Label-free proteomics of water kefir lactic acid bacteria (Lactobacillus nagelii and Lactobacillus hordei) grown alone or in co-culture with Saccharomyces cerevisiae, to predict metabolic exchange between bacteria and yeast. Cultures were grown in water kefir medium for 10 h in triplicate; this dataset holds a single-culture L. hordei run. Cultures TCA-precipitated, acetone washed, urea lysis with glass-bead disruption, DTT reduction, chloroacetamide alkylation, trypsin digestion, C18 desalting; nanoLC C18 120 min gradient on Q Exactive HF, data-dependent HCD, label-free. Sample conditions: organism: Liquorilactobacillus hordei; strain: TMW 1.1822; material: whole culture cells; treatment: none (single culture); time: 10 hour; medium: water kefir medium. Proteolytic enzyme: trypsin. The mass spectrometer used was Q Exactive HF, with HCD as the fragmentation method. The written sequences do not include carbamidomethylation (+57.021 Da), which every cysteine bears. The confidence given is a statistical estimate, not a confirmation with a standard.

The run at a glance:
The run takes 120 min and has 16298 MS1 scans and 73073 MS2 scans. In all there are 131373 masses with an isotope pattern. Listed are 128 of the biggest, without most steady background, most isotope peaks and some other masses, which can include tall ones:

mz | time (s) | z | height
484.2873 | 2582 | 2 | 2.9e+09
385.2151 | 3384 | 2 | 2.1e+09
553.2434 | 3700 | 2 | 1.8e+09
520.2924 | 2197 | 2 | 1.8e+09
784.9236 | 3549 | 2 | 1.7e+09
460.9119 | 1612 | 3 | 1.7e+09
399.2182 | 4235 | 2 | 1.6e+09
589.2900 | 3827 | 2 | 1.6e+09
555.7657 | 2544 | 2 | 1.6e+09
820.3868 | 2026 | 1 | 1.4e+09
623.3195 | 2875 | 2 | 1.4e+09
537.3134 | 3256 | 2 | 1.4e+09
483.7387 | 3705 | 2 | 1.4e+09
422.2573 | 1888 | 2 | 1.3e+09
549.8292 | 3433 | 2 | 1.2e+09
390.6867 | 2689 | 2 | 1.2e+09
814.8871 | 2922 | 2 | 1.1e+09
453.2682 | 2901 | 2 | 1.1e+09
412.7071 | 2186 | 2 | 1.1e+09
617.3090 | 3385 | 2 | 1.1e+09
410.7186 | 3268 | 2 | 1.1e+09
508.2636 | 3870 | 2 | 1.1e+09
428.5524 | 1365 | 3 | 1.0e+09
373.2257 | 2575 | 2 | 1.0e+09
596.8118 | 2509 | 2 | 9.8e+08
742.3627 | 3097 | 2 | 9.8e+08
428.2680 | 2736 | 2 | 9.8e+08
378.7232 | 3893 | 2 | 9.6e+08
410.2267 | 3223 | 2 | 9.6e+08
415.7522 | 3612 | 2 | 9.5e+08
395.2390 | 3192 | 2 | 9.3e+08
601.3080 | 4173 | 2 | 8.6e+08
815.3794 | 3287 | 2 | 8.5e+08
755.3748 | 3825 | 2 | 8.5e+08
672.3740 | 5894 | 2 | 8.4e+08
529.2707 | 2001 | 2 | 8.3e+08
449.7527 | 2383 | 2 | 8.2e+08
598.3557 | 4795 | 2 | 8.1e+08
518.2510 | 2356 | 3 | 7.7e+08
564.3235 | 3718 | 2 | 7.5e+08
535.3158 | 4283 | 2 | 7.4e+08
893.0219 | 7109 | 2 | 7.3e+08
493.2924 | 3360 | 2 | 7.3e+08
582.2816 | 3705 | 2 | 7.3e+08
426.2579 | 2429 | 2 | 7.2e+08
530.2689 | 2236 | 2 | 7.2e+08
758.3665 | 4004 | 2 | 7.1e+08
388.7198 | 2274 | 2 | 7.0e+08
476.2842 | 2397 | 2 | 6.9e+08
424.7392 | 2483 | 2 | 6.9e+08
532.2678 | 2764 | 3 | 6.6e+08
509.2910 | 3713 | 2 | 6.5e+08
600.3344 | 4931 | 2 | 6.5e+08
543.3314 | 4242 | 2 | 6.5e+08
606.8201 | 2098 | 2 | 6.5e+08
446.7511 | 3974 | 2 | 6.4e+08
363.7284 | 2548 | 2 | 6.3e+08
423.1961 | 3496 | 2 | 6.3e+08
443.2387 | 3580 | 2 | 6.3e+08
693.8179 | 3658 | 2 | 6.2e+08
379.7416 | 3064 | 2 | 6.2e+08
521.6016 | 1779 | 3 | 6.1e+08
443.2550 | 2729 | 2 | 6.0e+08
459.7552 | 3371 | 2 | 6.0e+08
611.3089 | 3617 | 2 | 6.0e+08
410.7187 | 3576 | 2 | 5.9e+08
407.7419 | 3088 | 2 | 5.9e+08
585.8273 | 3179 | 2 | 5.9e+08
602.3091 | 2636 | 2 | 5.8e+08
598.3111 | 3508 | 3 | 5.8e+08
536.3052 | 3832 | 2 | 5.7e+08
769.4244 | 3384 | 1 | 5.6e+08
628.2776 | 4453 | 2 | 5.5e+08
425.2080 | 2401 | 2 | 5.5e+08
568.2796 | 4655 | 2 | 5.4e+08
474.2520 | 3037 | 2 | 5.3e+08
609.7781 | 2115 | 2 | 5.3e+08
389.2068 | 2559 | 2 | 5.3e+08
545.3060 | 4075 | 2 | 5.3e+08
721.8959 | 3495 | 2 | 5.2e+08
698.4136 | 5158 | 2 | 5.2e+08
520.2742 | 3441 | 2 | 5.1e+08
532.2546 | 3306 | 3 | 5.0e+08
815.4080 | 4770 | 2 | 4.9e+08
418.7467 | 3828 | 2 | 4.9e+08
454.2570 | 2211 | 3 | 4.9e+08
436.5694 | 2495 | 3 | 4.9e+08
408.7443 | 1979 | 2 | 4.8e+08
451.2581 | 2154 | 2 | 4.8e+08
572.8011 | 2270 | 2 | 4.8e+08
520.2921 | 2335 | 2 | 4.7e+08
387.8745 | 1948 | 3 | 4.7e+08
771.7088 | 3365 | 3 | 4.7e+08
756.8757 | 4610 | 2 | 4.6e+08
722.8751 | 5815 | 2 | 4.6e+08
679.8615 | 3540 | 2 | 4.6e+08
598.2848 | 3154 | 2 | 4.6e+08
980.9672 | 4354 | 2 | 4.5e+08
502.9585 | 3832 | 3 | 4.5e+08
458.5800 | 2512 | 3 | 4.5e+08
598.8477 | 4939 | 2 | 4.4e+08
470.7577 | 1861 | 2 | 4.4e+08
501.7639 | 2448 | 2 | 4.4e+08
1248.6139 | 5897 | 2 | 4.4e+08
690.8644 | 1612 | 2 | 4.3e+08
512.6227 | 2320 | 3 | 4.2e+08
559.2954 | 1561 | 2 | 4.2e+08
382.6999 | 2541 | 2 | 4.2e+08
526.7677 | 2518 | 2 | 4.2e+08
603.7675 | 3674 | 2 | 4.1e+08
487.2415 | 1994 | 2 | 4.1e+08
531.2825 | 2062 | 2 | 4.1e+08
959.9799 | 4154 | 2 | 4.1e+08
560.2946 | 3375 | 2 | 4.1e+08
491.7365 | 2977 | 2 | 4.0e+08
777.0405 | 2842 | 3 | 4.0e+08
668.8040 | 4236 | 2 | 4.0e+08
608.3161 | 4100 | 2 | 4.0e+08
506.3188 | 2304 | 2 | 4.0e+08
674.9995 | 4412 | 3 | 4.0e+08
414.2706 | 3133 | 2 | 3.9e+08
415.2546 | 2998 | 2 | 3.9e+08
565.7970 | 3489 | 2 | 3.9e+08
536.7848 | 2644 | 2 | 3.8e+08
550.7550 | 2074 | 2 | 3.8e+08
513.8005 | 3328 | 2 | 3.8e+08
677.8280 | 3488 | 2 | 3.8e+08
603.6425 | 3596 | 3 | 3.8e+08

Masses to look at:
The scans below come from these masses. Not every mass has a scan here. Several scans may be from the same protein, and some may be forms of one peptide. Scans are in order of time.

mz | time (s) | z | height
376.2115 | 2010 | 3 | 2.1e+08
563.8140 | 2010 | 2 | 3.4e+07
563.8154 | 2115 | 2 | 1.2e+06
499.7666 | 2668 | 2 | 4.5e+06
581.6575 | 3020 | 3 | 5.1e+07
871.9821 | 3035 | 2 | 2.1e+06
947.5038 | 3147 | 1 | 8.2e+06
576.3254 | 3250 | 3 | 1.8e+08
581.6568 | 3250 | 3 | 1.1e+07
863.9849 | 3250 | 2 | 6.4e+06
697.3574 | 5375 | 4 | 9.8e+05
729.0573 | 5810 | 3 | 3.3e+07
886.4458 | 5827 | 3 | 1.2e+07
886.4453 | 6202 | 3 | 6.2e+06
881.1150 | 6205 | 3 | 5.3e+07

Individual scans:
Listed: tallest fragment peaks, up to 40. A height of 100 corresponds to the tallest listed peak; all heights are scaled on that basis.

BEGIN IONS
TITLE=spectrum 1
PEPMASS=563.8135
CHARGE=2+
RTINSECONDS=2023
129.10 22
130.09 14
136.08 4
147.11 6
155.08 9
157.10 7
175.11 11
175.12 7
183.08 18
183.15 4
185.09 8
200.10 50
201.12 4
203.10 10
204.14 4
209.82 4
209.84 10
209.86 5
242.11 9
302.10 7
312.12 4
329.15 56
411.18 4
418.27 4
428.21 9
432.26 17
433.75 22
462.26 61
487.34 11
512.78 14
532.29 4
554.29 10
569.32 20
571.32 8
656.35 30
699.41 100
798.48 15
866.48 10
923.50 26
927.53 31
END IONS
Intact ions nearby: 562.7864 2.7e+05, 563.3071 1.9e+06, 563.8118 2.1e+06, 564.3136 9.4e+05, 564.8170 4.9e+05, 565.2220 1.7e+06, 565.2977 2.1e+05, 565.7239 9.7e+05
Possible sequences: {"AQEVPDAIRK": 0.99}
Fragment annotation:
ion	m/z
y1-H2O	129.10
y1-NH3	130.09
y1	147.11
b2-NH3	183.08
b2	200.10
b3-NH3	312.12
b3	329.15
b4-NH3	411.18
b4	428.21
y4	487.34
y6	699.41
y7	798.48
y8	927.53

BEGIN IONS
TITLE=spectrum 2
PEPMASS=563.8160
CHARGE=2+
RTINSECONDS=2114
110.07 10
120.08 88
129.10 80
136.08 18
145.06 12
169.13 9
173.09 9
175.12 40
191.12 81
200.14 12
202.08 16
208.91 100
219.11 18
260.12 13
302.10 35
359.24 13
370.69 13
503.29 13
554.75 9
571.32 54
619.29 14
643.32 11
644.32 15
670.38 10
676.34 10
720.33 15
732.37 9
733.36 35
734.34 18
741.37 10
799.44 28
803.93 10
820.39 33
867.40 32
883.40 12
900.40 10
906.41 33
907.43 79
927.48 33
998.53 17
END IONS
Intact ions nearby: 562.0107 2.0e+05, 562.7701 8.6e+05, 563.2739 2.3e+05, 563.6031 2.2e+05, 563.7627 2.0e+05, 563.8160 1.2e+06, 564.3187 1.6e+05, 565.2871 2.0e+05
Possible sequences: {"KAQEVPDAIR": 0.99}
Fragment annotation:
ion	m/z
y1	175.12
b2	200.14
y3	359.24
y5	571.32
y6	670.38
y7	799.44
y8	927.48
y9	998.53

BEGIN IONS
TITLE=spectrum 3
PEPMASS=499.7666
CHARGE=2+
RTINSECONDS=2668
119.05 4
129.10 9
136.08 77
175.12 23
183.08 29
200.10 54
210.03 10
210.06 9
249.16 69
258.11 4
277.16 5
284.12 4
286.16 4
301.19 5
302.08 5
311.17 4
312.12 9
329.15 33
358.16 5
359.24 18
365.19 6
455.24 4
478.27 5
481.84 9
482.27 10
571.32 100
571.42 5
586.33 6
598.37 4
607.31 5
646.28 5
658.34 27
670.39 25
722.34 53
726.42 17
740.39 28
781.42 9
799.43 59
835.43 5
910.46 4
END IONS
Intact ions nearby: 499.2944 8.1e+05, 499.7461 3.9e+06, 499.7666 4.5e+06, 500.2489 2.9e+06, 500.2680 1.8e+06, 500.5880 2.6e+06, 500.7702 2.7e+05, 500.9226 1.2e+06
Against scan 1, the neutral mass is about 128.09 Da lighter. Shared peaks include scan 1's b2 and b3. Shifted by that mass: scan 1's y4 to 359.24 (y3 here), y6 to 571.32 (y5 here), y7 to 670.39 (y6 here), y8 to 799.43 (y7 here).
Possible sequences: {"AQEVPDAIR": 0.99}
Fragment annotation:
ion	m/z
y1	175.12
b2-NH3	183.08
b2	200.10
int(QE)	258.11
y5-H2O²⁺	277.16
int(PDA)	284.12
y5²⁺	286.16
b3-NH3	312.12
b3	329.15
y3	359.24
y8-H2O²⁺	455.24
y5	571.32
y6	670.39
y7-H2O	781.42
y7	799.43
y8-NH3	910.46
Likely co-fragmented peptide: YIDEIM[Oxidation]AK (2+, m/z 499.75): y3 365.19, y4 478.27, y5 607.31, y6 722.34, y7 835.43

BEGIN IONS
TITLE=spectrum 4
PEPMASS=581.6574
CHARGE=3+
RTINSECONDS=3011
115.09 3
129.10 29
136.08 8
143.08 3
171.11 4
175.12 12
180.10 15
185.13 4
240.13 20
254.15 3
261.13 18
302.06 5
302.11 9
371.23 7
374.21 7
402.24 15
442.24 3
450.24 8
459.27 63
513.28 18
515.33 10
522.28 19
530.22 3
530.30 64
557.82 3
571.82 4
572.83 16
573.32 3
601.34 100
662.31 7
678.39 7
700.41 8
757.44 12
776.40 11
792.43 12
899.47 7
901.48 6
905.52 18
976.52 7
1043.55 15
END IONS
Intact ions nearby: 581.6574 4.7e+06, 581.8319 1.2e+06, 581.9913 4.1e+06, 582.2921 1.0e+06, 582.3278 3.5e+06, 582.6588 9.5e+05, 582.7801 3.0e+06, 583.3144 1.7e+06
Possible sequences: {"IM[Oxidation]LKPATAGSGVAAGGAVR": 0.99}
Fragment annotation:
ion	m/z
int(AA-CO)	115.09
int(AA)	143.08
int(VA)	171.11
y1	175.12
b2	261.13
b3	374.21
y4	402.24
y5-NH3	442.24
y5	459.27
y6-NH3	513.28
b11²⁺	522.28
y6	530.30
b12²⁺	571.82
y7	601.34
y8	700.41
y9	757.44
y11	901.48
b11	1043.55

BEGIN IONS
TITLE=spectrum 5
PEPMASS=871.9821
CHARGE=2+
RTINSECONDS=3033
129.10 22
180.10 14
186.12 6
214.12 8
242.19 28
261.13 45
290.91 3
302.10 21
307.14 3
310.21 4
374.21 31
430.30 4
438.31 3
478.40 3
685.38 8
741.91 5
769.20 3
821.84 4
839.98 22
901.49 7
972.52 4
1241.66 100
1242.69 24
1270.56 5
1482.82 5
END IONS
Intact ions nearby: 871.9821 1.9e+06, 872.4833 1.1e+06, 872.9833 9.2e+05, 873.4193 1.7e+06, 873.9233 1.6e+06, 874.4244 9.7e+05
Same neutral mass as scan 4, at another charge and at about the same time. The peaks in common include that scan's b2, b3 and y11.
Possible sequences: {"IM[Oxidation]LKPATAGSGVAAGGAVR": 0.90}
Fragment annotation:
ion	m/z
int(LK)	242.19
b2	261.13
b3-CH4SO	310.21
b3	374.21
b4-CH4SO	438.31
y16²⁺	685.38
y17²⁺	741.91
y11	901.49
y12	972.52
y15	1241.66
y17	1482.82

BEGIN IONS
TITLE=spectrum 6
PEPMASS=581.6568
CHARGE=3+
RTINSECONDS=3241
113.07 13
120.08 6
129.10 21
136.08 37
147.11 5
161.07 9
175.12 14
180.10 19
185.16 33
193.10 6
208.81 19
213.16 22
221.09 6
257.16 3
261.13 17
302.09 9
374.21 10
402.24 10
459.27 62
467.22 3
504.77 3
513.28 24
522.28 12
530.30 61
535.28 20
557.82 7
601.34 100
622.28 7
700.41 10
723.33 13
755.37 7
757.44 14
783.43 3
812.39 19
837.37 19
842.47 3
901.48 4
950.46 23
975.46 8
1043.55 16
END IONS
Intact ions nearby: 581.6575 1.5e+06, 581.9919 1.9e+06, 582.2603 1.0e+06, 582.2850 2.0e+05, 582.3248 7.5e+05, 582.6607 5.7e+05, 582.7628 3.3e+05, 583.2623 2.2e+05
The same neutral mass as scan 5, in a different charge state, but 3 min later. Shared peaks include scan 5's b2, b3 and y11.
Possible sequences: {"IM[Oxidation]LKPATAGSGVAAGGAVR": 0.99}
Fragment annotation:
ion	m/z
y1	175.12
y2-NH3	257.16
b2	261.13
b3	374.21
y4	402.24
y5	459.27
y6-NH3	513.28
b11²⁺	522.28
y6	530.30
y7	601.34
y8	700.41
y9	757.44
b8	842.47
y11	901.48
b11	1043.55

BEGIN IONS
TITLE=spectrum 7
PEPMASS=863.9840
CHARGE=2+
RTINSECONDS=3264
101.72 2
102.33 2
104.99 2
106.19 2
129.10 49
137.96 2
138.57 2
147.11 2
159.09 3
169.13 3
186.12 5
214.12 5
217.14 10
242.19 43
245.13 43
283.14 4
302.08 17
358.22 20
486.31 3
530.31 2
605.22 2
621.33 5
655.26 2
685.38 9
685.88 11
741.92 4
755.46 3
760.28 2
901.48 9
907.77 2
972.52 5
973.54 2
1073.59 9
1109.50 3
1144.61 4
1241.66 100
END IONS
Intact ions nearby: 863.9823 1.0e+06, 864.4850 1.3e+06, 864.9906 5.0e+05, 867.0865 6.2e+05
Compared with scan 6, the neutral mass is about 16.00 Da lighter. Shared peaks include scan 6's y6 and y11. Shifted by that mass: scan 6's b2 to 245.13, b3 to 358.22.
Possible sequences: {"IMLKPATAGSGVAAGGAVR": 0.90}
Fragment annotation:
ion	m/z
a2	217.14
int(LK)	242.19
b2	245.13
b3	358.22
b4	486.31
y6	530.31
y15²⁺	621.33
y16²⁺	685.38
y16²⁺ M+1	685.88
y17²⁺	741.92
y11	901.48
y12	972.52
y13	1073.59
y14	1144.61
y15	1241.66

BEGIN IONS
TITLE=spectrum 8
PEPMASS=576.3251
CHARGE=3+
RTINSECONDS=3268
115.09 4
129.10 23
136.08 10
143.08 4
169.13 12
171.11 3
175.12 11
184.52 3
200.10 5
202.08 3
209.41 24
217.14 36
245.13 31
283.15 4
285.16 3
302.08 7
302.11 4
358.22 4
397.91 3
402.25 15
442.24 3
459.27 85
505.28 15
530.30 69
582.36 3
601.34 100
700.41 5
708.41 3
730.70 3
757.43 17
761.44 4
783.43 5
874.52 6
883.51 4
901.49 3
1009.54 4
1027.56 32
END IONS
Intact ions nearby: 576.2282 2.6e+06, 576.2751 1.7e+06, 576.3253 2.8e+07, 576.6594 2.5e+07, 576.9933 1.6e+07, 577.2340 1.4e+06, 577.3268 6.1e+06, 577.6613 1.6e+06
Same neutral mass as scan 7, in a different charge state and at about the same time. Recurring here: scan 7's b2, b3, y6 and y11.
Possible sequences: {"IMLKPATAGSGVAAGGAVR": 0.99}
Fragment annotation:
ion	m/z
int(AA-CO)	115.09
int(AA)	143.08
int(VA)	171.11
y1	175.12
int(AAG)	200.10
int(GSG)	202.08
a2	217.14
b2	245.13
int(GGAV)	285.16
b3	358.22
y4	402.25
y5-NH3	442.24
y5	459.27
b11-H2O²⁺	505.28
y6	530.30
y7	601.34
y8	700.41
y9	757.43
b9	883.51
y11	901.49
b11	1027.56

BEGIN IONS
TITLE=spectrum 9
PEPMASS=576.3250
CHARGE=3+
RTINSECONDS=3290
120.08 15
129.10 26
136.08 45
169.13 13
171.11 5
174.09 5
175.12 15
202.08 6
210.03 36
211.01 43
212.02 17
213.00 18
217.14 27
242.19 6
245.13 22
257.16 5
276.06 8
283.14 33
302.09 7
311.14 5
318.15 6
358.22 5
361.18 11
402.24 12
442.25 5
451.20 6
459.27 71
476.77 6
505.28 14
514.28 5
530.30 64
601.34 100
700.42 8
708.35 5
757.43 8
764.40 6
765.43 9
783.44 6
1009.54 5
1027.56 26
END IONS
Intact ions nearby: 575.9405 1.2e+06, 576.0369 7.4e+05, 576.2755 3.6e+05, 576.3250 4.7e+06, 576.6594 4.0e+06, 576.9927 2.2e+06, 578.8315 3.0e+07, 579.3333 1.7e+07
Same neutral mass as scan 7, at another charge and at about the same time. Recurring here: scan 7's b2, b3 and y6.
Possible sequences: {"IMLKPATAGSGVAAGGAVR": 0.99}
Fragment annotation:
ion	m/z
int(VA)	171.11
y1	175.12
int(GSG)	202.08
a2	217.14
int(LK)	242.19
b2	245.13
y2-NH3	257.16
b3	358.22
y4	402.24
y5	459.27
b10-H2O²⁺	476.77
b11-H2O²⁺	505.28
b11²⁺	514.28
y6	530.30
y7	601.34
y9	757.43
b11-H2O	1009.54
b11	1027.56

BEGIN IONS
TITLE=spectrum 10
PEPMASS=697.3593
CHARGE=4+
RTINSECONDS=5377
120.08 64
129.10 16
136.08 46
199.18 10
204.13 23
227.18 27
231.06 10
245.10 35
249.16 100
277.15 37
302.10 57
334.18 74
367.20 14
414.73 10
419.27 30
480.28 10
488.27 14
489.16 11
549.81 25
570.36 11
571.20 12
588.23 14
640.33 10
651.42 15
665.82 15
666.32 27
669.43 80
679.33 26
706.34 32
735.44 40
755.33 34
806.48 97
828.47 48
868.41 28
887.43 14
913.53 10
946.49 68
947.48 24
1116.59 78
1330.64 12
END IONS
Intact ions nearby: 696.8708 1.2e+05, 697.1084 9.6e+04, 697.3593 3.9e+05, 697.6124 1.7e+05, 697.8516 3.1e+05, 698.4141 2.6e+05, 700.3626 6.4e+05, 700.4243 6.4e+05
Possible sequences: {"KNLITVPM[Oxidation]VNDTLPHEVLGEYSGSR as its M+1 isotope": 0.90}
Fragment annotation:
ion	m/z
imm(Y)	136.08
b5	570.36
b6-H2O	651.42
y12²⁺	665.82
y12²⁺ M+1	666.32
b6	669.43
y19³⁺	706.34
y7	755.33
y8	868.41
y16²⁺	887.43
b8	913.53
y12	1330.64

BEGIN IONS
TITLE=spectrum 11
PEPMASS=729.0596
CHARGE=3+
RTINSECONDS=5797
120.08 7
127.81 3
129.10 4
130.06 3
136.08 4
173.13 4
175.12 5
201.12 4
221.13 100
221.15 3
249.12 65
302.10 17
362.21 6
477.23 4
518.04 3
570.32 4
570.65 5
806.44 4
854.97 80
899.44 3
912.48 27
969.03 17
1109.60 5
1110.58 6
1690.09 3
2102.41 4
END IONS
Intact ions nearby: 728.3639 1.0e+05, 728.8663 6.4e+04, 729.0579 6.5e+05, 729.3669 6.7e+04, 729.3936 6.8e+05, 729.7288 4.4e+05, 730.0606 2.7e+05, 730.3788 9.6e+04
Possible sequences: {"TFIDPAQLDLEDRVVAINR": 0.90}
Fragment annotation:
ion	m/z
imm(F)	120.08
y1	175.12
a2	221.13
b2	249.12
b3	362.21
b4	477.23
y14²⁺	806.44
y15²⁺	854.97
y16²⁺	912.48
y17²⁺	969.03

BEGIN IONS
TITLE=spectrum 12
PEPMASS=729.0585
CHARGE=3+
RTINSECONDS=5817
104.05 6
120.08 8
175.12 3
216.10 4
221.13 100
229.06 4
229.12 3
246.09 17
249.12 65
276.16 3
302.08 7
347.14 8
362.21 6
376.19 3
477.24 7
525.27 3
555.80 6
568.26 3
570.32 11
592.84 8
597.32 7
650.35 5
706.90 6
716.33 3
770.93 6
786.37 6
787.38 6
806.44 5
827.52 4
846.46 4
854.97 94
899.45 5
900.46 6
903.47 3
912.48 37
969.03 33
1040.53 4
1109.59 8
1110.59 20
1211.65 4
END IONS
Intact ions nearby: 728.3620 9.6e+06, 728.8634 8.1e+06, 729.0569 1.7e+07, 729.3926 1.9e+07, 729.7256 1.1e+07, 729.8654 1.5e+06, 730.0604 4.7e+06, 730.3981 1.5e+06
The same precursor as scan 11 and at about the same time. Recurring here: that scan's b2, b3, b4, y1, y14²⁺, y15²⁺, y16²⁺ and y17²⁺.
Possible sequences: {"TFIDPAQLDLEDRVVAINR": 0.99}
Fragment annotation:
ion	m/z
imm(F)	120.08
y1	175.12
a2	221.13
int(ID)	229.12
b2	249.12
b3	362.21
int(FID)	376.19
b4	477.24
int(PAQLD)	525.27
y10²⁺	592.84
y11²⁺	650.35
y12²⁺	706.90
y13²⁺	770.93
y14²⁺	806.44
y7	827.52
y15-NH3²⁺	846.46
y15²⁺	854.97
y16-H2O²⁺	903.47
y16²⁺	912.48
y17²⁺	969.03
Likely co-fragmented peptide: MNTPLLAFYEEK (2+, m/z 728.36): b2 246.09, y2 276.16, b3 347.14, y4 568.26, y6 786.37, y7 899.45, y9 1109.59

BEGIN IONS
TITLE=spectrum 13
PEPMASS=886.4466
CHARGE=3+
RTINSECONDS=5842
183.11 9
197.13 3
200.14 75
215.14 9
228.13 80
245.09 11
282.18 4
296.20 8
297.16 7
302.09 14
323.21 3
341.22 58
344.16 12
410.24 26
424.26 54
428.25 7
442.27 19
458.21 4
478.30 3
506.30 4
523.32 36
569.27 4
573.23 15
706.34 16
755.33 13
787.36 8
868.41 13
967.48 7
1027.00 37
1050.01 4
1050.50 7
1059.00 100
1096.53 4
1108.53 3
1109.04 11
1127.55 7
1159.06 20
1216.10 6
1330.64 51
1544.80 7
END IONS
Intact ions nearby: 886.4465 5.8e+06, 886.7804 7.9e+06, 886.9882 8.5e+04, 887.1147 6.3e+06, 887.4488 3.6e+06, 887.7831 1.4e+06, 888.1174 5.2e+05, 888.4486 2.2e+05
Possible sequences: {"NLITVPM[Oxidation]VNDTLPHEVLGEYSGSR": 0.90}
Fragment annotation:
ion	m/z
int(VP)	197.13
a2	200.14
int(IT)	215.14
b2	228.13
int(PM[Oxidation])	245.09
b3-H2O	323.21
b3	341.22
int(VPM[Oxidation])	344.16
b4-H2O	424.26
b4	442.27
int(PM[Oxidation]VN)	458.21
b5-H2O	523.32
y5	569.27
int(PM[Oxidation]VND)	573.23
y7	755.33
y8	868.41
y9	967.48
y19-CH4SO²⁺	1027.00
y19-NH3²⁺	1050.50
y19²⁺	1059.00
y10	1096.53
y20²⁺	1108.53
y21²⁺	1159.06
y12	1330.64

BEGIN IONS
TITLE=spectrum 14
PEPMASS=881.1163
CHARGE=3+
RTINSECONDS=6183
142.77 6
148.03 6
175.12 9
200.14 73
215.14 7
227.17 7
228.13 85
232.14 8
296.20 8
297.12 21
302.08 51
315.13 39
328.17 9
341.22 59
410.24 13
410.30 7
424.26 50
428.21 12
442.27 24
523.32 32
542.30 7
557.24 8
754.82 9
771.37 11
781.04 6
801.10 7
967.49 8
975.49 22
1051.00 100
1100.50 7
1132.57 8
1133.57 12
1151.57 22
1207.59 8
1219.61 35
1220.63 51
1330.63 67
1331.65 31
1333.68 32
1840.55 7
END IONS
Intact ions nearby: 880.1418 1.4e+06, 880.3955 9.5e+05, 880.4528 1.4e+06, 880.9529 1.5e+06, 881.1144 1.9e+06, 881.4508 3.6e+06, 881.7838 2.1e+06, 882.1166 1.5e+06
Compared with scan 13, the neutral mass is about 15.99 Da lighter. Recurring here: scan 13's b2, b3, b4, y9 and y12. Shifted by that mass, divided by the ion's charge: scan 13's y19²⁺ to 1051.00.
Possible sequences: {"NLITVPMVNDTLPHEVLGEYSGSR": 0.90}
Fragment annotation:
ion	m/z
y1	175.12
a2	200.14
int(IT)	215.14
int(LI)	227.17
b2	228.13
int(VPM)	328.17
b3	341.22
b4-H2O	424.26
b4	442.27
b5-H2O	523.32
int(PMVND)	557.24
y9	967.49
y19²⁺	1051.00
y22²⁺	1207.59
y12	1330.63

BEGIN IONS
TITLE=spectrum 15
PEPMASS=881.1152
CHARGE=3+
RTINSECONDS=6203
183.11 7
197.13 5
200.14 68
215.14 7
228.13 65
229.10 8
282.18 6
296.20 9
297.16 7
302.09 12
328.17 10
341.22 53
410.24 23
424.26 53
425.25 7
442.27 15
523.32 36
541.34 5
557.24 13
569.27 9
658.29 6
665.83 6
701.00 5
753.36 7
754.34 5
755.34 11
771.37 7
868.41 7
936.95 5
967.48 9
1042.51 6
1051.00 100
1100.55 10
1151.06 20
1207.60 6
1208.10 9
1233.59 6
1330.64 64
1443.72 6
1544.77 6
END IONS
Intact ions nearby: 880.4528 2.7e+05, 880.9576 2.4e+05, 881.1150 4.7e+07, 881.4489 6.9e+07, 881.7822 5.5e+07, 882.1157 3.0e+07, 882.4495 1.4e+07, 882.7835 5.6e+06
Same precursor as scan 14 and at about the same time. Shared peaks include that scan's b2, b3, b4, y9, y12, y19²⁺ and y22²⁺.
Possible sequences: {"NLITVPMVNDTLPHEVLGEYSGSR": 0.99}
Fragment annotation:
ion	m/z
int(VP)	197.13
a2	200.14
int(IT)	215.14
b2	228.13
int(PM)	229.10
int(VPM)	328.17
b3	341.22
b4-H2O	424.26
b4	442.27
b5-H2O	523.32
b5	541.34
int(PMVND)	557.24
y5	569.27
int(PMVNDT)	658.29
y12²⁺	665.83
y7	755.34
y8	868.41
y17²⁺	936.95
y9	967.48
y19²⁺	1051.00
y20²⁺	1100.55
y21²⁺	1151.06
y22²⁺	1207.60
y22²⁺ M+1	1208.10
y11	1233.59
y12	1330.64
y13	1443.72
y14	1544.77

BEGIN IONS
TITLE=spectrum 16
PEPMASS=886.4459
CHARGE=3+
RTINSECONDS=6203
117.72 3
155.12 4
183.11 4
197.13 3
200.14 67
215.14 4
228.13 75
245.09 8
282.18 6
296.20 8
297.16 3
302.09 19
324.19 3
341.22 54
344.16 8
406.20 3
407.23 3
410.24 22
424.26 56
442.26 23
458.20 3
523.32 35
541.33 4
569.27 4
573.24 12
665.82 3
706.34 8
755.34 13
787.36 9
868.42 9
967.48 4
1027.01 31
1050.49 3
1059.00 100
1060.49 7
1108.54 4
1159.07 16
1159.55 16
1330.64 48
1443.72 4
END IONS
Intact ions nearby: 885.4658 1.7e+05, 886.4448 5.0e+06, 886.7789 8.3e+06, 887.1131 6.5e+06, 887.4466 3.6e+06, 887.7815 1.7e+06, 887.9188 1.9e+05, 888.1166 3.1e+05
Same precursor as scan 13, but 6 min later. Shared peaks include scan 13's y5, y7, y8, y9, y12, y19²⁺, y20²⁺ and y21²⁺.
Possible sequences: {"NLITVPM[Oxidation]VNDTLPHEVLGEYSGSR": 0.90}
Fragment annotation:
ion	m/z
int(VP)	197.13
a2	200.14
int(IT)	215.14
b2	228.13
int(PM[Oxidation])	245.09
b3-NH3	324.19
b3	341.22
int(VPM[Oxidation])	344.16
y4	406.20
b4-H2O	424.26
b4	442.26
int(PM[Oxidation]VN)	458.20
b5-H2O	523.32
b5	541.33
y5	569.27
int(PM[Oxidation]VND)	573.24
y12²⁺	665.82
y7	755.34
y8	868.42
y9	967.48
y19-CH4SO²⁺	1027.01
y19-NH3²⁺	1050.49
y19²⁺	1059.00
y20²⁺	1108.54
y21²⁺	1159.07
y12	1330.64
y13	1443.72

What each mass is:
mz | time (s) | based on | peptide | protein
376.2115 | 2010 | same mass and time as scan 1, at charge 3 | AQEVPDAIRK | rpsE
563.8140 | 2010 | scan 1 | AQEVPDAIRK | rpsE
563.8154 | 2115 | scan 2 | KAQEVPDAIR | rpsE
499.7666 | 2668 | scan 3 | AQEVPDAIR | rpsE
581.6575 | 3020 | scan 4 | IM[Oxidation]LKPATAGSGVAAGGAVR | rpsE
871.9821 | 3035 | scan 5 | IM[Oxidation]LKPATAGSGVAAGGAVR | rpsE
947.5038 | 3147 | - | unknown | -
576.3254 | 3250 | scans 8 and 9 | IMLKPATAGSGVAAGGAVR | rpsE
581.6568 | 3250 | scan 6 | IM[Oxidation]LKPATAGSGVAAGGAVR | rpsE
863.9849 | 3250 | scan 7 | IMLKPATAGSGVAAGGAVR | rpsE
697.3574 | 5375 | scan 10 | KNLITVPM[Oxidation]VNDTLPHEVLGEYSGSR as its M+1 isotope | rpsE
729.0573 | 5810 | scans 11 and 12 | TFIDPAQLDLEDRVVAINR | rpsE
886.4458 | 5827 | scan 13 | NLITVPM[Oxidation]VNDTLPHEVLGEYSGSR | rpsE
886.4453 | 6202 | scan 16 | NLITVPM[Oxidation]VNDTLPHEVLGEYSGSR | rpsE
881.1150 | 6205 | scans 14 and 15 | NLITVPMVNDTLPHEVLGEYSGSR | rpsE

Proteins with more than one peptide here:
- Scans 1, 2, 3, 4, 5, 6, 7, 8, 9, 10, 11, 12, 13, 14, 15 and 16: 7 peptides of Small ribosomal subunit protein uS5 (rpsE, A0A3Q8CWZ7, Liquorilactobacillus hordei). These scans cover residues 2-20, 52-62 and 69-112 of its 166 residues.